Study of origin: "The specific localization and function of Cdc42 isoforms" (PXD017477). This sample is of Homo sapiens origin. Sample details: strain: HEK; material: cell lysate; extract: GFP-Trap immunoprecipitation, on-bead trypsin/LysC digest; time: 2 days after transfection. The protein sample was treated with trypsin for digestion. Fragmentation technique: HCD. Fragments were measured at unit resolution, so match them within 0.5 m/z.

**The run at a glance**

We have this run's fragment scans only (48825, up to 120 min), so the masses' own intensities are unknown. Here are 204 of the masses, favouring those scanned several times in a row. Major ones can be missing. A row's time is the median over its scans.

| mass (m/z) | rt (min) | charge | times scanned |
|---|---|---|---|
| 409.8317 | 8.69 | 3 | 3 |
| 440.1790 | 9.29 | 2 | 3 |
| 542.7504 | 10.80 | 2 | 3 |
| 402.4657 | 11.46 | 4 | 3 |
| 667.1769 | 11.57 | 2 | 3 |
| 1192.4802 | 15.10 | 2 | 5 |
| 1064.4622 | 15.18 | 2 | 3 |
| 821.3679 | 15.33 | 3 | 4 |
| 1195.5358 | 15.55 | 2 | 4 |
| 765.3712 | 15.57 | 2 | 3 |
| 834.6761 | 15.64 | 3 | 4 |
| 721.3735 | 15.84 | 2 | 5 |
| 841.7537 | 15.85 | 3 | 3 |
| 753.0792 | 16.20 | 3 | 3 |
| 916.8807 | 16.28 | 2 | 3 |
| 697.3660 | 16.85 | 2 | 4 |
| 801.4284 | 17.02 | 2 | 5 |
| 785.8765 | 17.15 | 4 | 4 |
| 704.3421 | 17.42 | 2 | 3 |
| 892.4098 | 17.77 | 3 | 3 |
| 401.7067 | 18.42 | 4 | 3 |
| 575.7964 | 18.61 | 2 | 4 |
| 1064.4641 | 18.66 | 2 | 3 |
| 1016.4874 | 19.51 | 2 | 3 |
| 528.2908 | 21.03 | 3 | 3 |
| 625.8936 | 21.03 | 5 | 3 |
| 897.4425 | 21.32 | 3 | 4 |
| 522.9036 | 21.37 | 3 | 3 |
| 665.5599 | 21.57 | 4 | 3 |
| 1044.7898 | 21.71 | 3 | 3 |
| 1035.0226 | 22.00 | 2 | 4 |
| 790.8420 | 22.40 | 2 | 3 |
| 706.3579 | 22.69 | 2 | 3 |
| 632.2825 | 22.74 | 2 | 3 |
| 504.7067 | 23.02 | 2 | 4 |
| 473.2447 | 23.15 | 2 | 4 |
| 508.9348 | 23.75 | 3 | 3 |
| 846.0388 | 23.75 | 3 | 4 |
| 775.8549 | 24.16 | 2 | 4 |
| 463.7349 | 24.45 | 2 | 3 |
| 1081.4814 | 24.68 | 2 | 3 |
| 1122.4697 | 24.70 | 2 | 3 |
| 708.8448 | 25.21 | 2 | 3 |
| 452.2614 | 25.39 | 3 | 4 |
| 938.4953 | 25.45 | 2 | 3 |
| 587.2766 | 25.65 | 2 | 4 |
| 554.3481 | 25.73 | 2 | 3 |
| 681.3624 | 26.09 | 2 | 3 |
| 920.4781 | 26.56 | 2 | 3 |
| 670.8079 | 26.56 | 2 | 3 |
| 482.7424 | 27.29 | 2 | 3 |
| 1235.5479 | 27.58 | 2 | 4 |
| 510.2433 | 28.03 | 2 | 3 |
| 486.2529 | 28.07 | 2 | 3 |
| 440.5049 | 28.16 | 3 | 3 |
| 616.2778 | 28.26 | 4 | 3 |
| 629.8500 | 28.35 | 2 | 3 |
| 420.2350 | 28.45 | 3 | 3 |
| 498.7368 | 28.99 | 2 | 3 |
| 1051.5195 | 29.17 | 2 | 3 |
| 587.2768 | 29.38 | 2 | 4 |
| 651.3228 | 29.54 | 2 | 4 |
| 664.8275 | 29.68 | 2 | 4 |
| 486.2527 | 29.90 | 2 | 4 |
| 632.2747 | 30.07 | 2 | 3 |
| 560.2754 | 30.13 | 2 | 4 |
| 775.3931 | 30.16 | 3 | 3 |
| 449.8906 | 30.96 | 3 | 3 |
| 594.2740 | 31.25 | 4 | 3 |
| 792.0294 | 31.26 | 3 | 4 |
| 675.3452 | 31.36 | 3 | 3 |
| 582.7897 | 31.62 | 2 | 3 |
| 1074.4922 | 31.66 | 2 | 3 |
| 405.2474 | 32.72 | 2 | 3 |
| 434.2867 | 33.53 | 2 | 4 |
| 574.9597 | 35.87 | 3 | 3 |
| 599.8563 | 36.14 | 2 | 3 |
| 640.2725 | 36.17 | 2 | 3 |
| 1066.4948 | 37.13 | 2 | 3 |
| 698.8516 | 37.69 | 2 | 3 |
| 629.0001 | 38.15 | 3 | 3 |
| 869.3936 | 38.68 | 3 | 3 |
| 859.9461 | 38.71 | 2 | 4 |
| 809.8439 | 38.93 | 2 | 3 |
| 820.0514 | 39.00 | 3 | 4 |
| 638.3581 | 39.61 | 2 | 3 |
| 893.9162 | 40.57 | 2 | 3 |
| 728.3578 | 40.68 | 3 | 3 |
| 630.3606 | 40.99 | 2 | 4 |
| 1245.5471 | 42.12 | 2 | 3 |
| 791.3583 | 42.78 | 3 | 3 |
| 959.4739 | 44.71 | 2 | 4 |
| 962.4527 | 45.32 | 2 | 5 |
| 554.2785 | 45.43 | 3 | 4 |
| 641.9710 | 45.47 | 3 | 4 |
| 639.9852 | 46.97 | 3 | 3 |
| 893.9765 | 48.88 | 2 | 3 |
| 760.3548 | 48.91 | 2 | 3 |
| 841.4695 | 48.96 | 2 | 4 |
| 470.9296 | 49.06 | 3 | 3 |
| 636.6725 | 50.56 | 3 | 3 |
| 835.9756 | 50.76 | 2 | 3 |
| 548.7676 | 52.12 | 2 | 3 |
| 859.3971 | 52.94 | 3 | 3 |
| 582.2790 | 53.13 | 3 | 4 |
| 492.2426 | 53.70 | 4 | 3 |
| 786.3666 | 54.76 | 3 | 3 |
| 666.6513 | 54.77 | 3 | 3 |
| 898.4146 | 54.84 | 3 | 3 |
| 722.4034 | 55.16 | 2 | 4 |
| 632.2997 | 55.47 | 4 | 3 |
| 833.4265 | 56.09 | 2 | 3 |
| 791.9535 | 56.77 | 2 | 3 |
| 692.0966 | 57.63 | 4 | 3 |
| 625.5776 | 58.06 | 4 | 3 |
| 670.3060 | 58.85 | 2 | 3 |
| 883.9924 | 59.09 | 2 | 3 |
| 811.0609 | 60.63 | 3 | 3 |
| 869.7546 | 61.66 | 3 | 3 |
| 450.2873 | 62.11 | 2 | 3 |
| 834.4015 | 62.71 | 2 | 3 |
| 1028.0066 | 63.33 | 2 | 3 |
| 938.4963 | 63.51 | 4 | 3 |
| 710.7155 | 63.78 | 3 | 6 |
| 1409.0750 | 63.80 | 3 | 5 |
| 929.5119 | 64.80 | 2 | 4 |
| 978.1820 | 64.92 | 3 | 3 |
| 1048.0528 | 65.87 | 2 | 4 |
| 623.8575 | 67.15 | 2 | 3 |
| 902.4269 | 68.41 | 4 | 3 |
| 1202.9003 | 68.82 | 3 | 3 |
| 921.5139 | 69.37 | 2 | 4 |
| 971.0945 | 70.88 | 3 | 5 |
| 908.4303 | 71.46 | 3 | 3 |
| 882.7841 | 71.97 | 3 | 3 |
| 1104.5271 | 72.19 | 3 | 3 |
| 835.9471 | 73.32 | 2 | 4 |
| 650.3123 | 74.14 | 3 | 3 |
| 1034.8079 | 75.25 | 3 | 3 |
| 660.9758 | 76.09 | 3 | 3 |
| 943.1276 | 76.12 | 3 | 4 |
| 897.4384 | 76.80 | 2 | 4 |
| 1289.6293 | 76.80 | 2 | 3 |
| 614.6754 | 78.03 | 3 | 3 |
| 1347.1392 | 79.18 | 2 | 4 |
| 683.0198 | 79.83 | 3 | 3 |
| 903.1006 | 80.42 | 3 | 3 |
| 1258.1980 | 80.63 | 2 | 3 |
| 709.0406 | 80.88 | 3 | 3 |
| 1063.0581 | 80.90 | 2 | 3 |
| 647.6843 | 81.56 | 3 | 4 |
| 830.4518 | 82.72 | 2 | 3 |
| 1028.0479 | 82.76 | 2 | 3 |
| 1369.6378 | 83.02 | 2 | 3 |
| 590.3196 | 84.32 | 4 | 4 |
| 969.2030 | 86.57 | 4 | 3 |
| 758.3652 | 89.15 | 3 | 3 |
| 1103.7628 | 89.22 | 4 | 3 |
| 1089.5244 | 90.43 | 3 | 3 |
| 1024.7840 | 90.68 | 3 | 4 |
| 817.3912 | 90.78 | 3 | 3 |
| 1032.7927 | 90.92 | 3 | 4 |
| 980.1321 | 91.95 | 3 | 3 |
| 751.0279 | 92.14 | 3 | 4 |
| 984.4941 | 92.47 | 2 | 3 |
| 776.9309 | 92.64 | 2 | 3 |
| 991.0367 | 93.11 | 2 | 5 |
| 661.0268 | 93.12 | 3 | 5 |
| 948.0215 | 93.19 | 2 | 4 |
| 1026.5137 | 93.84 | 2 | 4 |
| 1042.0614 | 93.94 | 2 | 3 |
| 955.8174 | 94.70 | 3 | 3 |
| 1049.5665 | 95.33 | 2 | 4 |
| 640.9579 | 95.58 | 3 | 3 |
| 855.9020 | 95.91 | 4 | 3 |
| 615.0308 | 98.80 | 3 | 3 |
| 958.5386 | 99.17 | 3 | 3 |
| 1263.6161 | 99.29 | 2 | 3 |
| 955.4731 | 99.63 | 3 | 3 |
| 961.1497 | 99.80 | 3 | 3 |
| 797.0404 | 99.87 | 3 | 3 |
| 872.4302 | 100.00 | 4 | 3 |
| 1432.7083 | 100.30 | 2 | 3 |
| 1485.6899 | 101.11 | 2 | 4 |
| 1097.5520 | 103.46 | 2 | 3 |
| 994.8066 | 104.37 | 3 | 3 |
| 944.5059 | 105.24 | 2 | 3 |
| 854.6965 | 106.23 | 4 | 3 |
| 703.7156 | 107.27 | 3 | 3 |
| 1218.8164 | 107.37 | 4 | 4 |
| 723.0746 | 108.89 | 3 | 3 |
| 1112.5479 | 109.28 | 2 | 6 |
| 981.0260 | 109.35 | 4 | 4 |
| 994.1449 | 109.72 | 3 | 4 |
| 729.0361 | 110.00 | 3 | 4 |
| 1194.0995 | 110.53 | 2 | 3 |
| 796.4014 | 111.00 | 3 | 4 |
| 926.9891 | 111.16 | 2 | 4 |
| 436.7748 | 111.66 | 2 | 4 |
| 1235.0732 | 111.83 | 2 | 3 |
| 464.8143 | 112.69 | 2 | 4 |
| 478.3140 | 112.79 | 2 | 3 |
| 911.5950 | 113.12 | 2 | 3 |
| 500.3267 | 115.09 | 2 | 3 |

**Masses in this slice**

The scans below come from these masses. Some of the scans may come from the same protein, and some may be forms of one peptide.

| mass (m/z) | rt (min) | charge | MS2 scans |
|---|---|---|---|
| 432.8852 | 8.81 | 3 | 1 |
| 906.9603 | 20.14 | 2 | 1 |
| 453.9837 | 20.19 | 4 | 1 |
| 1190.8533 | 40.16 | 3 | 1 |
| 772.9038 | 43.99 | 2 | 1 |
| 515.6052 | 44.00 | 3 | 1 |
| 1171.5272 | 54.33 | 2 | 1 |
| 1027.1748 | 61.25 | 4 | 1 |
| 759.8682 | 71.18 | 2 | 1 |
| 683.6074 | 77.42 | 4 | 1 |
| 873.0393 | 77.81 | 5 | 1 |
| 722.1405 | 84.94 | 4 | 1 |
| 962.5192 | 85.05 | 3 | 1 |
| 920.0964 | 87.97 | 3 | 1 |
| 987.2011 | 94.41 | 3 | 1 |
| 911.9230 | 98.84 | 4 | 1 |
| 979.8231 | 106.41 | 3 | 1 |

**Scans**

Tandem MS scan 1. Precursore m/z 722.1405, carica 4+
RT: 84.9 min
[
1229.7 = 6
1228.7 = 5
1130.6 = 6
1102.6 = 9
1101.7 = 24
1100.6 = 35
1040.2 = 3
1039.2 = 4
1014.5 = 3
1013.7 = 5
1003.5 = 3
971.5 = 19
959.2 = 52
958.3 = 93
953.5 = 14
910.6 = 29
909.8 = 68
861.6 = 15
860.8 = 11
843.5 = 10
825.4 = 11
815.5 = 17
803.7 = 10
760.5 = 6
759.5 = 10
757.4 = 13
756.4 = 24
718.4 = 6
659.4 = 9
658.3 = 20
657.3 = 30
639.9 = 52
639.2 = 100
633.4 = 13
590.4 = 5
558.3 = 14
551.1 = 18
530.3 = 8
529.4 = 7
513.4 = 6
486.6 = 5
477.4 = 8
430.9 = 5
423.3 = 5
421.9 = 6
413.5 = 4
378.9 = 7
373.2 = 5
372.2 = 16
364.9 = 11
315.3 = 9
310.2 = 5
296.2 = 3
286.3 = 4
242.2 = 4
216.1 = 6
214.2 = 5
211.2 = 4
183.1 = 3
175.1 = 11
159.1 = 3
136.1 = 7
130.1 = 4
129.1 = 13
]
Best hit: YAHWVVSQPPDTYLKPLMTELLKR (prob. 99%)
Source protein: Transportin-1 (TNPO1, Q92973)
Assignments:
159.1,imm. W
175.1,y1
286.3,y2-NH3
372.2,b3
373.2,b3 isotope
378.9,b6++
529.4,y4
551.1,y9++
558.3,b4
639.2,y16+++ or b5-H2O
657.3,b5
756.4,b6
757.4,b6 isotope
759.5,y6
760.5,y6 isotope
803.7,y13++
815.5,a7
825.4,b7-H2O
843.5,b7
860.8,y14++
909.8,y15++
953.5,b8-H2O
958.3,y16++
971.5,b8
1003.5,y8
1100.6,y9
1101.7,y9 isotope
1228.7,y10

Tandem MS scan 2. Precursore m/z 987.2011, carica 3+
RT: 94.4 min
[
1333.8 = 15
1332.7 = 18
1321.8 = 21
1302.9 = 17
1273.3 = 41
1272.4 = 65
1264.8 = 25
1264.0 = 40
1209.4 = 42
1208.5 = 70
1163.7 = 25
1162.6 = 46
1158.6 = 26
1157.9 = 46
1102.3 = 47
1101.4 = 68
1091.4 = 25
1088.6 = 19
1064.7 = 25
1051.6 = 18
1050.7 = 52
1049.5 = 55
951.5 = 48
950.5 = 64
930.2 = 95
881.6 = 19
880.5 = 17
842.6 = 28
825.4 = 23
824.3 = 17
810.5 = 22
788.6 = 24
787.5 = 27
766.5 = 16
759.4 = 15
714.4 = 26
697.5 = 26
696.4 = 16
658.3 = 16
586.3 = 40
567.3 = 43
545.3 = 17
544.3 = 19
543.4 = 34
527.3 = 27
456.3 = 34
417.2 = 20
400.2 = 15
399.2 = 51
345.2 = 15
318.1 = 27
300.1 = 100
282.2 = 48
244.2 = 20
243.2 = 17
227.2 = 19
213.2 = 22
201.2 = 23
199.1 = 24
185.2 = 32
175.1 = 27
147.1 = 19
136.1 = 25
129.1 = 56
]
Best hit: DTTVQTLTLQPSVKDGLIVYEDSPLVK (prob. 99%)
Source protein: von Willebrand factor A domain-containing protein 8 (VWA8, A3KMH1)
Assignments:
129.1,y1-H2O
136.1,imm. Y
147.1,y1
199.1,b2-H2O
300.1,b3-H2O
318.1,b3
399.2,b4-H2O
400.2,b4-H2O isotope
417.2,b4
456.3,y4
527.3,b5-H2O
543.4,y5
658.3,y6
759.4,b7
787.5,y7
881.6,y16++ or y24+++
930.2,y17++
950.5,y8
951.5,y8 isotope
1049.5,y9
1101.4,y20++
1157.9,y21++
1162.6,y10
1163.7,y10 isotope
1208.5,y22++
1272.4,y23++
1321.8,y24++
1332.7,y12
1333.8,y12 isotope

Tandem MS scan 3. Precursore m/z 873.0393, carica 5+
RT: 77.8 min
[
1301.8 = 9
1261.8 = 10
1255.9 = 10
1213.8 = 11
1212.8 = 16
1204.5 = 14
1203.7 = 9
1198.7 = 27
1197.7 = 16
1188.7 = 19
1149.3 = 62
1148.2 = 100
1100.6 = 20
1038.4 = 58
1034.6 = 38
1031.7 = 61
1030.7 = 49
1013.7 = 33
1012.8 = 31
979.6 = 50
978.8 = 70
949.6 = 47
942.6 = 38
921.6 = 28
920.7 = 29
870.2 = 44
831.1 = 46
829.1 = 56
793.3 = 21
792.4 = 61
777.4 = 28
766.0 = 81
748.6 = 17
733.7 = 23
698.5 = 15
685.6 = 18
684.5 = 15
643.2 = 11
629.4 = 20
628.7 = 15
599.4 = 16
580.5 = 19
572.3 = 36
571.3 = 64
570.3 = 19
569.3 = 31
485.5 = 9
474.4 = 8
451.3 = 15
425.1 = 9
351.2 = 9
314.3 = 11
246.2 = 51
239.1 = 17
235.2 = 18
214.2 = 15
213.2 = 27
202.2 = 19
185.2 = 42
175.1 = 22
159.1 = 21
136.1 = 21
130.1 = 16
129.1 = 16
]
Best hit: VLTHFFEREPPAASWAVQPHYQLPTAFRAEWEPPEAR (prob. 99%)
Source protein: Xaa-Arg dipeptidase (PM20D2, Q8IYS1)
Assignments:
136.1,imm. Y
159.1,imm. W
175.1,y1
185.2,a2
213.2,b2
246.2,y2
314.3,b3
451.3,b4
569.3,y5
580.5,b9++ or b5-H2O
698.5,y6
733.7,y18+++
748.6,b13++
766.0,y19+++
792.4,b14++
829.1,y14++
920.7,b16++
949.6,y16++
1013.7,y8
1030.7,b8
1148.2,y19++
1261.8,y21++

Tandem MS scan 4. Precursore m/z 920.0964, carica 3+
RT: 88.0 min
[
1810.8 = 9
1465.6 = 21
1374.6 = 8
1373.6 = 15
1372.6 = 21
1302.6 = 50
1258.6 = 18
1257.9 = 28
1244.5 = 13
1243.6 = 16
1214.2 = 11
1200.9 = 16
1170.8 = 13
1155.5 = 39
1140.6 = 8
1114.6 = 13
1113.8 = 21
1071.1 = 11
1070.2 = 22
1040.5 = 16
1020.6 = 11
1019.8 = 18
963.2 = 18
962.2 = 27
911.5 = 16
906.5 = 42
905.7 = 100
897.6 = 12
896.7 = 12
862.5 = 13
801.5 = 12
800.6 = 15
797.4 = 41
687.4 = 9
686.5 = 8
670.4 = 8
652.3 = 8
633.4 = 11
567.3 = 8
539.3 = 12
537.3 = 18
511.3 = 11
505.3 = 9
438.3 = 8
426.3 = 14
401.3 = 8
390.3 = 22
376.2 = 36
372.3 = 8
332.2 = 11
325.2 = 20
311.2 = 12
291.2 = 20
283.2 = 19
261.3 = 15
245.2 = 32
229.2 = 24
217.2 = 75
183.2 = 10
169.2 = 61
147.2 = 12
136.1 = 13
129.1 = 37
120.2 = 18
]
Best hit: LMSSNSTDLPLNIECFMNDKDVSGK (prob. 90%)
Source protein: Heat shock protein 105 kDa (HSPH1, Q92598)
Assignments:
120.2,imm. F
129.1,y1-H2O
147.2,y1
217.2,a2
245.2,b2
291.2,y3
332.2,b3
372.3,y4-H2O
390.3,y4
401.3,b4-H2O
505.3,y5
633.4,y6
800.6,y14++
862.5,y8
896.7,y16-H2O++
905.7,y16++
962.2,y17++
1019.8,y18++
1070.2,y19++
1113.8,y20++
1140.6,y10
1170.8,y21++
1214.2,y22++
1243.6,y11
1244.5,y11 isotope
1257.9,y23++
1372.6,y12
1373.6,y12 isotope

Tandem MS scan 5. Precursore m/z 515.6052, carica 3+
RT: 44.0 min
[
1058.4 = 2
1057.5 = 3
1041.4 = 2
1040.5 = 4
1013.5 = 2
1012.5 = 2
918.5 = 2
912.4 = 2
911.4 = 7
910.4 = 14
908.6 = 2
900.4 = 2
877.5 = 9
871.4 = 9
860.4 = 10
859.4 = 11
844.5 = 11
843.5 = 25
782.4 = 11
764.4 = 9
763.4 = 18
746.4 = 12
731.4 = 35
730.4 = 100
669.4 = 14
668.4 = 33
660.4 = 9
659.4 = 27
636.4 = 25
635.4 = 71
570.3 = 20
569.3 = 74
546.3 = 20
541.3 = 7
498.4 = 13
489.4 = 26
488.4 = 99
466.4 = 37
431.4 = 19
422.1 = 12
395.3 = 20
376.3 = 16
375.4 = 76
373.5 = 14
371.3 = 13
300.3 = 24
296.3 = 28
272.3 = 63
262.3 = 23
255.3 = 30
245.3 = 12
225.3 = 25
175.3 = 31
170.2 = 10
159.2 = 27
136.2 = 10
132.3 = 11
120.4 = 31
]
Best hit: SHAVACVNQFIISR (prob. 90%)
Source protein: Transportin-1 (TNPO1, Q92973)
Assignments:
120.4,imm. F
175.3,y1
225.3,b2
262.3,y2
296.3,b3
375.4,y3
376.3,y3 isotope
395.3,b4
466.4,b5
488.4,y4
489.4,y4 isotope
541.3,a6
569.3,b6
570.3,b6 isotope
635.4,y5
636.4,y5 isotope
668.4,b7
669.4,b7 isotope
763.4,y6
764.4,y6 isotope
782.4,b8
877.5,y7
910.4,b9
911.4,b9 isotope
1057.5,b10
1058.4,b10 isotope

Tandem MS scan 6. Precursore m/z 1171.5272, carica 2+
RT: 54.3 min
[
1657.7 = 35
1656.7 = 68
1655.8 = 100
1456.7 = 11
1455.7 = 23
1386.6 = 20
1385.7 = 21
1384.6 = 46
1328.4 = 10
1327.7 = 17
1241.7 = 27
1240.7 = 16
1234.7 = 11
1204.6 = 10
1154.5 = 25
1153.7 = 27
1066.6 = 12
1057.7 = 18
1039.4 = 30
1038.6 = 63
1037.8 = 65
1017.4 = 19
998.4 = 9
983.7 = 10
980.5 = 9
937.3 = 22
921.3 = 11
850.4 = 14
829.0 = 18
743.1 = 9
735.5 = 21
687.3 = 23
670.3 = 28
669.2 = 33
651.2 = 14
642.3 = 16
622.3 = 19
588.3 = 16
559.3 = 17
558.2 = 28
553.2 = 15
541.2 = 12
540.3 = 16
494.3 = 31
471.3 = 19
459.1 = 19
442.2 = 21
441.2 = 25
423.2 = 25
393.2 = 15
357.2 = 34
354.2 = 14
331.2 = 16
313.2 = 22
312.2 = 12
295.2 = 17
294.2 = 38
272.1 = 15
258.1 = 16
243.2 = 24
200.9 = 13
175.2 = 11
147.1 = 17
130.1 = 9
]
Best hit: VEQNSEPCAGSSSESDLQTVFK (prob. 90%)
Source protein: Putative E3 ubiquitin-protein ligase UBR7 (UBR7, Q8N806)
Assignments:
130.1,y1-NH3
147.1,y1
294.2,y2
357.2,b3
393.2,y3
471.3,b4
494.3,y4
540.3,b5-H2O
558.2,b5
622.3,y5
669.2,b6-H2O
687.3,b6
735.5,y6
850.4,y7
998.4,b10-NH3
1057.7,y20++
1066.6,y9
1153.7,y10
1240.7,y11
1327.7,y12
1384.6,y13
1385.7,y13 isotope
1455.7,y14
1456.7,y14 isotope
1655.8,y16
1656.7,y16 isotope

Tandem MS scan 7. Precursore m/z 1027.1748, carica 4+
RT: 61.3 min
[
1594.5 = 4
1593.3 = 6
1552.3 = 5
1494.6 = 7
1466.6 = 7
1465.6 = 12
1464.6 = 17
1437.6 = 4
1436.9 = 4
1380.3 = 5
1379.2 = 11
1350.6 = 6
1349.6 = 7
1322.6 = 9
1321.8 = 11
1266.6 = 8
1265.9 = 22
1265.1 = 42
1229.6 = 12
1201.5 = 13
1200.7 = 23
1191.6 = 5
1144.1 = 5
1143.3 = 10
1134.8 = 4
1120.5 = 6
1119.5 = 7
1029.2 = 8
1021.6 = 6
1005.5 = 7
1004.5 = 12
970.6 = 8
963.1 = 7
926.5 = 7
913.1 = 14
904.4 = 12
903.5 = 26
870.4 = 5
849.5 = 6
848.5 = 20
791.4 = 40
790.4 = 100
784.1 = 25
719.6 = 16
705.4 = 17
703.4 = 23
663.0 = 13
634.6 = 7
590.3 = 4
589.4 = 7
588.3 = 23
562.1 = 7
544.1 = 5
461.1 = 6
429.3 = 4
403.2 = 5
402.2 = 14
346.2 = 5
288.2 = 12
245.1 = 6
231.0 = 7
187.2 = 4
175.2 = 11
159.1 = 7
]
Best hit: SRTVAQQHDEDGIEEEDDDDDEIDDDDTISDWNLR (prob. 99%)
Source protein: Transportin-1 (TNPO1, Q92973)
Assignments:
159.1,imm. W
175.2,y1
288.2,y2
402.2,y3
403.2,y3 isotope
588.3,y4
589.4,y4 isotope
663.0,b12++
703.4,y5
719.6,b13++
784.1,b14++
790.4,y6
791.4,y6 isotope
848.5,b15++
903.5,y7
904.4,y7 isotope
913.1,b16++
970.6,b17++
1004.5,y8
1119.5,y9
1120.5,y9 isotope
1143.3,b20++
1191.6,b21-H2O++
1200.7,b21++
1265.1,b22++
1321.8,b23++
1349.6,y11
1350.6,y11 isotope
1379.2,b24++
1464.6,y12
1465.6,y12 isotope

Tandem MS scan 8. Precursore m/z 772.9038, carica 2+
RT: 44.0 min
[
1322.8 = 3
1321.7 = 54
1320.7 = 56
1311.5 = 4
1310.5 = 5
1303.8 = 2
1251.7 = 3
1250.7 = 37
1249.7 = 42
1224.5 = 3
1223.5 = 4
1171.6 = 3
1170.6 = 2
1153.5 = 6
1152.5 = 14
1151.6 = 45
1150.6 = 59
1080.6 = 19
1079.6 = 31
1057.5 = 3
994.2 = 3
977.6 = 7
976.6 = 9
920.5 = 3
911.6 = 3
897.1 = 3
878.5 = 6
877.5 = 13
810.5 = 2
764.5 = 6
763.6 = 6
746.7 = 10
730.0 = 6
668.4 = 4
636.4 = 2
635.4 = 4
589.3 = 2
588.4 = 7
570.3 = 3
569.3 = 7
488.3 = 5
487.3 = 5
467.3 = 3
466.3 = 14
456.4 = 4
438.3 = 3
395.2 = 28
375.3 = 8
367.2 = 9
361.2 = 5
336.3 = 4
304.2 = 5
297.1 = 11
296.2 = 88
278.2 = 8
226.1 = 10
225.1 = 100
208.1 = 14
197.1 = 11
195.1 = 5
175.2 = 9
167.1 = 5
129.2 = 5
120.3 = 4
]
Same neutral mass as scan 5, at another charge and at about the same time. The peaks in common include that scan's b7, b10, y1, y3, y4, y5, y6 and y7.
Best hit: SHAVACVNQFIISR (prob. 90%)
Source protein: Transportin-1 (TNPO1, Q92973)
Assignments:
175.2,y1
197.1,a2
208.1,b2-NH3
225.1,b2
278.2,b3-H2O
296.2,b3
367.2,a4
375.3,y3
395.2,b4
438.3,a5
466.3,b5
467.3,b5 isotope
488.3,y4
569.3,b6
570.3,b6 isotope
635.4,y5
636.4,y5 isotope
668.4,b7
763.6,y6
877.5,y7
878.5,y7 isotope
976.6,y8
977.6,y8 isotope
1057.5,b10
1079.6,y9
1080.6,y9 isotope
1150.6,y10
1151.6,y10 isotope
1170.6,b11
1249.7,y11
1250.7,y11 isotope
1303.8,y12-NH3
1320.7,y12
1321.7,y12 isotope

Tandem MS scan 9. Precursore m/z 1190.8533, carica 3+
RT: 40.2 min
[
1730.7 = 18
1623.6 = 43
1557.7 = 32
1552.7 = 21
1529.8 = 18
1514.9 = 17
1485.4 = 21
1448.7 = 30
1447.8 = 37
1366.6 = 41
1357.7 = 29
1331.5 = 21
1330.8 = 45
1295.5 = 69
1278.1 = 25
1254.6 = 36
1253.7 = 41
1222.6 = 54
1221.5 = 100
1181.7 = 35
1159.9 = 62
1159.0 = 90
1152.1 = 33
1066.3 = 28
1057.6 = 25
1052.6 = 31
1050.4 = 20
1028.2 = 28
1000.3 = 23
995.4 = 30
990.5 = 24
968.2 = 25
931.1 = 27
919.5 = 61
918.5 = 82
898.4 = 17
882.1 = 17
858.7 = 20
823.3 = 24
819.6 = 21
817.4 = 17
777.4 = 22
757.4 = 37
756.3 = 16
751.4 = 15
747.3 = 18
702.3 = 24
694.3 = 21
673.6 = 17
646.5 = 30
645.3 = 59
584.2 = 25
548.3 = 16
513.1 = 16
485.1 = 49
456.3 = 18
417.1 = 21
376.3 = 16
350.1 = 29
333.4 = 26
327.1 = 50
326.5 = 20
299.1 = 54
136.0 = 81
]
Best hit: YYEGYYAAGPGYGGRNDSDPTYGQQGHPNTWK at M+1 (prob. 80%) or YYEGYYAAGPGYGGRN(deam)DSDPTYGQQGHPNTWK (prob. 5%) or anything else (prob. 15%)
Source protein: Lipoma-preferred partner (LPP, Q93052)
Assignments for the leading candidate:
136.0,imm. Y
299.1,a2
327.1,b2
333.4,y2
417.1,y3-NH3
456.3,b3
513.1,b4
548.3,y4
645.3,y5
646.5,y5 isotope
757.4,y13++
858.7,y15++
1295.5,y24++
1330.8,y25++
1447.8,y27++
1557.7,y29++

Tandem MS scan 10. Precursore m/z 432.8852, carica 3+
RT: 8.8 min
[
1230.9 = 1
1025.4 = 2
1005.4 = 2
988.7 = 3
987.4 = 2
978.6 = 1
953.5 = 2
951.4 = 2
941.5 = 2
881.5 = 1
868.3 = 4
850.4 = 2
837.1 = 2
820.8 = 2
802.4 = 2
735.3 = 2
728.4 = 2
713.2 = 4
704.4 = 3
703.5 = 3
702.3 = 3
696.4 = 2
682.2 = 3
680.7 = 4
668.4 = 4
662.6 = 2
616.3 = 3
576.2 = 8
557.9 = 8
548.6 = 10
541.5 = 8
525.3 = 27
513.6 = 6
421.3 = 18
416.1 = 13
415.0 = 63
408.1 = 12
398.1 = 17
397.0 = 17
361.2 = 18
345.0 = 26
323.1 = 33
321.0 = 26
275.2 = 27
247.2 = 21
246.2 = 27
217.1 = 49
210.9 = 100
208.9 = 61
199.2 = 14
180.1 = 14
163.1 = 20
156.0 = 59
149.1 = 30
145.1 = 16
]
Best hit: no reliable match

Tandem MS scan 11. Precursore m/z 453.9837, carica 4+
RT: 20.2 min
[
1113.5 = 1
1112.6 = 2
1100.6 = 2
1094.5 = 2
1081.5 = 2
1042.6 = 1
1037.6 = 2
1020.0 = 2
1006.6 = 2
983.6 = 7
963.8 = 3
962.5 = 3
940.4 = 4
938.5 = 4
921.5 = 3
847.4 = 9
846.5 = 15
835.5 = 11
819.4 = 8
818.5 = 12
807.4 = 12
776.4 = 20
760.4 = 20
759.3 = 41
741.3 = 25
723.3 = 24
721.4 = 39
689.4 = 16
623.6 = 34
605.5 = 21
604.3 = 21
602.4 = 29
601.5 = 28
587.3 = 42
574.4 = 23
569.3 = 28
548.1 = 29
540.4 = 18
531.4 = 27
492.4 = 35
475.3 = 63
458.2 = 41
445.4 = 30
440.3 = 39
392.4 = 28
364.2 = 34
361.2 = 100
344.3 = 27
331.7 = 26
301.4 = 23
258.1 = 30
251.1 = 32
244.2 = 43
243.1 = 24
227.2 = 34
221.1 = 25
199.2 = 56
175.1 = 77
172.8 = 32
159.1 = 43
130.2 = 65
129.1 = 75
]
Best hit: ILHGFKNQVGDENWR (prob. 99%)
Source protein: Transportin-1 (TNPO1, Q92973)
Assignments:
159.1,imm. W
175.1,y1
199.2,a2
227.2,b2
344.3,y2-NH3
361.2,y2
364.2,b3
475.3,y3
548.1,b10++
604.3,y4
605.5,b11++
623.6,y10++
759.3,y6-NH3
760.4,y6-NH3 isotope
776.4,y6
921.5,b8-NH3
938.5,b8
1037.6,b9
1094.5,b10

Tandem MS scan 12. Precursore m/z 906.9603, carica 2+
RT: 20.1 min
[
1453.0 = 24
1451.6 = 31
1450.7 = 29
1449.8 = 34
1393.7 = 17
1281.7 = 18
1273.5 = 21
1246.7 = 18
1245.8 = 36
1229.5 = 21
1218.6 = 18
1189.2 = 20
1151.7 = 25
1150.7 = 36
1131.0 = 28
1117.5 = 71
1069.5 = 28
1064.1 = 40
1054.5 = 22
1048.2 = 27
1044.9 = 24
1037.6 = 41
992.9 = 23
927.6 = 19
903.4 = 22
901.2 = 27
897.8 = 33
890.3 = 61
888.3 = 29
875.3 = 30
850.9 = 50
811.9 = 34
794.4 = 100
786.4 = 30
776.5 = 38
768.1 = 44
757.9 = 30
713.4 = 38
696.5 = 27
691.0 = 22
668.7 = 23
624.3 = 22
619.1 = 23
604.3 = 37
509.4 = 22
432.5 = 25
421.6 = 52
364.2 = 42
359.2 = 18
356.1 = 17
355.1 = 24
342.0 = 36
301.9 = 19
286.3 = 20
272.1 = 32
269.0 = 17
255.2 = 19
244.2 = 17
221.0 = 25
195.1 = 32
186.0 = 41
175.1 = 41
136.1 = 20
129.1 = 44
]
Same neutral mass as scan 11, in a different charge state and at about the same time. Recurring here: that scan's b3, b9, y1, y4 and y6.
Best hit: ILHGFKNQVGDENWR (prob. 99%)
Source protein: Transportin-1 (TNPO1, Q92973)
Assignments:
175.1,y1
364.2,b3
604.3,y4
696.5,b6
776.5,y6
850.9,y14++
875.3,y7
897.8,precursor-H2O++
1037.6,b9
1117.5,y9
1245.8,y10
1246.7,y10 isotope
1449.8,y12
1450.7,y12 isotope
1453.0,b13

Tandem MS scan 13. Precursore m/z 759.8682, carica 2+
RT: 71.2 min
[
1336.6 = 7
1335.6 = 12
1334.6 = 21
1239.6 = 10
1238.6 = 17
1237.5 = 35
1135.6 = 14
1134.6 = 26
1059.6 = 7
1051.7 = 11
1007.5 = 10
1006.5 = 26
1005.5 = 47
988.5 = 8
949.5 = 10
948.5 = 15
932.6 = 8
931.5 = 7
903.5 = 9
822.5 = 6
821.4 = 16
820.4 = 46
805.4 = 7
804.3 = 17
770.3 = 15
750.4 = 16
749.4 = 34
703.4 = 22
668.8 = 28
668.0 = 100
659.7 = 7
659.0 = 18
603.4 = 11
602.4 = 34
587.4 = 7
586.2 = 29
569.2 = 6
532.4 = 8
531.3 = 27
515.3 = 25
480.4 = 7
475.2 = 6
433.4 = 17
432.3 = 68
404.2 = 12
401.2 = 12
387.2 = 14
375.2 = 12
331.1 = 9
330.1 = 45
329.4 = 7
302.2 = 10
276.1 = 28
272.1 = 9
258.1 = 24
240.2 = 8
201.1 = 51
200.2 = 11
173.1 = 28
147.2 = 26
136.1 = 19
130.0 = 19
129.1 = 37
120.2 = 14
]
Best hit: [+42.0106]-AAPCEGQAFAVGVEK (prob. 90%)
Source protein: Zinc finger C3HC-type protein 1 (ZC3HC1, Q86WB0)
Assignments:
120.2,imm. F
129.1,y1-H2O
147.2,y1
258.1,y2-H2O
276.1,y2
375.2,y3
432.3,y4
433.4,y4 isotope
475.2,y9++
531.3,y5
532.4,y5 isotope
602.4,y6
603.4,y6 isotope
668.0,y13++
703.4,y14++
749.4,y7
750.4,y7 isotope
770.3,b8
820.4,y8
821.4,y8 isotope
931.5,y9-NH3
948.5,y9
949.5,y9 isotope
988.5,b10 or y10-NH3
1005.5,y10
1006.5,y10 isotope
1059.6,a11
1134.6,y11
1135.6,y11 isotope
1237.5,y12
1238.6,y12 isotope
1334.6,y13
1335.6,y13 isotope

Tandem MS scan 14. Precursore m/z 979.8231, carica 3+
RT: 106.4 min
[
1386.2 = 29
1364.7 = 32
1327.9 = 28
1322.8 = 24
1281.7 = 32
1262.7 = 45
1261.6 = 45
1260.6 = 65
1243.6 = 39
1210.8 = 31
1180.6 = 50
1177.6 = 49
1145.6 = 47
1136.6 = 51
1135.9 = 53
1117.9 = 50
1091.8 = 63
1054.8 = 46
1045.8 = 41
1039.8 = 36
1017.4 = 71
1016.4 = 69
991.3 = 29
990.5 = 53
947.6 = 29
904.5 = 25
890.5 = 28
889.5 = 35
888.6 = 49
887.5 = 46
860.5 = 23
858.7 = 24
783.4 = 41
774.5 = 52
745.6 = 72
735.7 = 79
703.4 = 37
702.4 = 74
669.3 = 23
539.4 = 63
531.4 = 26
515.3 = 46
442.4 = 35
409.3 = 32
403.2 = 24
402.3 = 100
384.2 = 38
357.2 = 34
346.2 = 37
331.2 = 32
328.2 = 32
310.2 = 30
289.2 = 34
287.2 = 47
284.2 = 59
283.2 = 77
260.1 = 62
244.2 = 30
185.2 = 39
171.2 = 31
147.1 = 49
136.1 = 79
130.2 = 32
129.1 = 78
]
Best hit: GLIFYINHSLYENLDEELNEELAAK (prob. 99%)
Source protein: BLOC-2 complex member HPS3 (HPS3, Q969F9)
Assignments:
129.1,y1-H2O
136.1,imm. Y
147.1,y1
171.2,b2
289.2,y3
402.3,y4
403.2,y4 isotope
531.4,y5
774.5,y7
887.5,y8
990.5,y17++
1016.4,y9
1145.6,y10
1260.6,y11
1261.6,y11 isotope
1327.9,y22++

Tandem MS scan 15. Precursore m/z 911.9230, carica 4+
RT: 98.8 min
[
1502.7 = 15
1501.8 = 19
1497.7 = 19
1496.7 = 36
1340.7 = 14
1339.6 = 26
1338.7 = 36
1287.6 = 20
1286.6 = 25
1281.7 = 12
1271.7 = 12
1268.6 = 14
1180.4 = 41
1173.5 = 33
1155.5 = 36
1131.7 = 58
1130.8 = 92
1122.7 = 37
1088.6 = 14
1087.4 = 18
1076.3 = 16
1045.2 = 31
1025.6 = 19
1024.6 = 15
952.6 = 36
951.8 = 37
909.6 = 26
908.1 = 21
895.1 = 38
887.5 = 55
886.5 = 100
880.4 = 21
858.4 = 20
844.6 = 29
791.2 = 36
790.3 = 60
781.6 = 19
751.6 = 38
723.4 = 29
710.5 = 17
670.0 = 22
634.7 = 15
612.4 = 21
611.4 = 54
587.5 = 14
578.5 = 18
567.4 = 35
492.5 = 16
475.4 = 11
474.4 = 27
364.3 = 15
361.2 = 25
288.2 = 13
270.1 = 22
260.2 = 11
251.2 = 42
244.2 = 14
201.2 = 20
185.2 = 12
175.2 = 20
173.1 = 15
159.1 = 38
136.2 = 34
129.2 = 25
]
Best hit: LHLDEDYPCSLVGNWNTWYGEQDQAVHLWR (prob. 90%)
Source protein: Protein NipSnap homolog 1 (NIPSNAP1, Q9BPW8)
Assignments:
136.2,imm. Y
159.1,imm. W
175.2,y1
251.2,b2
361.2,y2
364.3,b3
474.4,y3
475.4,y3 isotope
492.5,b8++
587.5,b10++
611.4,y4
612.4,y4 isotope
670.0,y11++
710.5,y5
723.4,b6
751.6,y12++
781.6,y6
844.6,y13++
886.5,b7
887.5,b7 isotope
895.1,y14++
909.6,y7
951.8,y15++
1024.6,y8
1045.2,y16++
1130.8,y18++
1173.5,b10
1180.4,y19++
1268.6,b11-H2O
1281.7,y10
1286.6,b11
1287.6,b11 isotope
1338.7,y11
1339.6,y11 isotope
1501.8,y12
1502.7,y12 isotope

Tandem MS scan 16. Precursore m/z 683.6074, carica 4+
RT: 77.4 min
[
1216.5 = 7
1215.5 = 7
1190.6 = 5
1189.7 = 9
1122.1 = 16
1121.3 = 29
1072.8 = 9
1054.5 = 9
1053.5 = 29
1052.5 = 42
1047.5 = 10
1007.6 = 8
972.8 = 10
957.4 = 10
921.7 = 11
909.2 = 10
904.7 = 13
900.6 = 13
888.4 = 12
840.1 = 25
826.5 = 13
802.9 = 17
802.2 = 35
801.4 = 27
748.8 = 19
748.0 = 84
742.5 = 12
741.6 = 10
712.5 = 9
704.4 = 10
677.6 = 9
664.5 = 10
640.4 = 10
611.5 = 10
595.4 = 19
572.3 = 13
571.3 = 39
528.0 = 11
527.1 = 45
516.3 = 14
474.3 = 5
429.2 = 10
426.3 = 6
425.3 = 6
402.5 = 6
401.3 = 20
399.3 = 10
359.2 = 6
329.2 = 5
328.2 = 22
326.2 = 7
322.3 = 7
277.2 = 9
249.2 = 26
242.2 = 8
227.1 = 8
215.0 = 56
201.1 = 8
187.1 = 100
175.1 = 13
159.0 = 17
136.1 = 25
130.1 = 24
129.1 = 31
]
Best hit: DVLYPSLKEITEKYPEWLQSHR (prob. 99%)
Source protein: Peroxisomal biogenesis factor 19 (PEX19, P40855)
Assignments:
136.1,imm. Y
159.0,imm. W
175.1,y1
187.1,a2
215.0,b2
328.2,b3
399.3,y3
474.3,b4-NH3
527.1,y4 or y8++
640.4,y5
748.0,y18+++
802.2,y19+++
826.5,y6
840.1,y20+++
972.8,y15++
1052.5,y8
1053.5,y8 isotope
1072.8,y17++
1121.3,y18++
1215.5,y9

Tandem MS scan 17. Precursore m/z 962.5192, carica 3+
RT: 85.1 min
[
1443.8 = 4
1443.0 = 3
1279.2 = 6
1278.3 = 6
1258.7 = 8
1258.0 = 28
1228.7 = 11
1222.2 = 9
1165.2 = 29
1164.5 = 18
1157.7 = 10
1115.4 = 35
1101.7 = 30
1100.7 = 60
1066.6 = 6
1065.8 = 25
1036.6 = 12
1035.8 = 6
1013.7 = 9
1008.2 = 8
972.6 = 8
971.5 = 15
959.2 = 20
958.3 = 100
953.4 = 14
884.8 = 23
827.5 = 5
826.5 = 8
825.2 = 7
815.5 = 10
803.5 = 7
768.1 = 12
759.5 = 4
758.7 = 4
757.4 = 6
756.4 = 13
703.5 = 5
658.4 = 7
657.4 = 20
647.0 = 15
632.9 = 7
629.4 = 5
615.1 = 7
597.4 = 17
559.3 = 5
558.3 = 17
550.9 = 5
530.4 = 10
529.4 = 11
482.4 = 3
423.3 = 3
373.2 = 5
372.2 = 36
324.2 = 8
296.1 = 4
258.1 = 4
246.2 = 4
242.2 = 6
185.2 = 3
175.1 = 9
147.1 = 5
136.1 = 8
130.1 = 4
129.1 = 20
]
Same neutral mass as scan 1, in a different charge state and at about the same time. Recurring here: that scan's y1, y4, y6, y9, y9++, y10, y13++ and y16++.
Best hit: YAHWVVSQPPDTYLKPLMTELLKR (prob. 99%)
Source protein: Transportin-1 (TNPO1, Q92973)
Assignments:
175.1,y1
372.2,b3
373.2,b3 isotope
529.4,y4
550.9,y9++
558.3,b4
559.3,b4 isotope
615.1,y10++
629.4,a5
657.4,b5
756.4,b6
757.4,b6 isotope
759.5,y6
803.5,y13++
815.5,a7
884.8,y22+++ or b15-H2O++
953.4,b8-H2O
958.3,y16++
971.5,b8
972.6,b8 isotope
1065.8,y18++
1100.7,y9
1101.7,y9 isotope
1115.4,y19++
1164.5,y20++
1228.7,y10
1258.0,y21++

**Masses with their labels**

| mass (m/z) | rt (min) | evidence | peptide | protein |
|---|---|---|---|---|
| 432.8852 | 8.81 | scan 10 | unknown | - |
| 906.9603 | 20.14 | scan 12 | ILHGFKNQVGDENWR | TNPO1 |
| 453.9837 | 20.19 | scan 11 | ILHGFKNQVGDENWR | TNPO1 |
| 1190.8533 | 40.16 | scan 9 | YYEGYYAAGPGYGGRNDSDPTYGQQGHPNTWK at M+1 (uncertain) | LPP |
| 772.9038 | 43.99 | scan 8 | SHAVACVNQFIISR | TNPO1 |
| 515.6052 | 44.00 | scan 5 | SHAVACVNQFIISR | TNPO1 |
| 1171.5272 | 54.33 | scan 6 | VEQNSEPCAGSSSESDLQTVFK | UBR7 |
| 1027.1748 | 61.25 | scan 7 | SRTVAQQHDEDGIEEEDDDDDEIDDDDTISDWNLR | TNPO1 |
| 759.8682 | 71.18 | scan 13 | [+42.0106]-AAPCEGQAFAVGVEK | ZC3HC1 |
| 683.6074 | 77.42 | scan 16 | DVLYPSLKEITEKYPEWLQSHR | PEX19 |
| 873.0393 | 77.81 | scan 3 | VLTHFFEREPPAASWAVQPHYQLPTAFRAEWEPPEAR | PM20D2 |
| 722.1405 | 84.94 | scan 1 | YAHWVVSQPPDTYLKPLMTELLKR | TNPO1 |
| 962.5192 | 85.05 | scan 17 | YAHWVVSQPPDTYLKPLMTELLKR | TNPO1 |
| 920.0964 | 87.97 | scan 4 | LMSSNSTDLPLNIECFMNDKDVSGK | HSPH1 |
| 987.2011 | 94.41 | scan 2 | DTTVQTLTLQPSVKDGLIVYEDSPLVK | VWA8 |
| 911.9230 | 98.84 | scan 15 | LHLDEDYPCSLVGNWNTWYGEQDQAVHLWR | NIPSNAP1 |
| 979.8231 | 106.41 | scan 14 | GLIFYINHSLYENLDEELNEELAAK | HPS3 |

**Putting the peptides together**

- Scans 1, 5, 7, 8, 11, 12 and 17: 4 peptides of Transportin-1 (TNPO1, Q92973). These scans cover residues 200-213, 350-384, 473-496 and 864-878 of its 898 residues.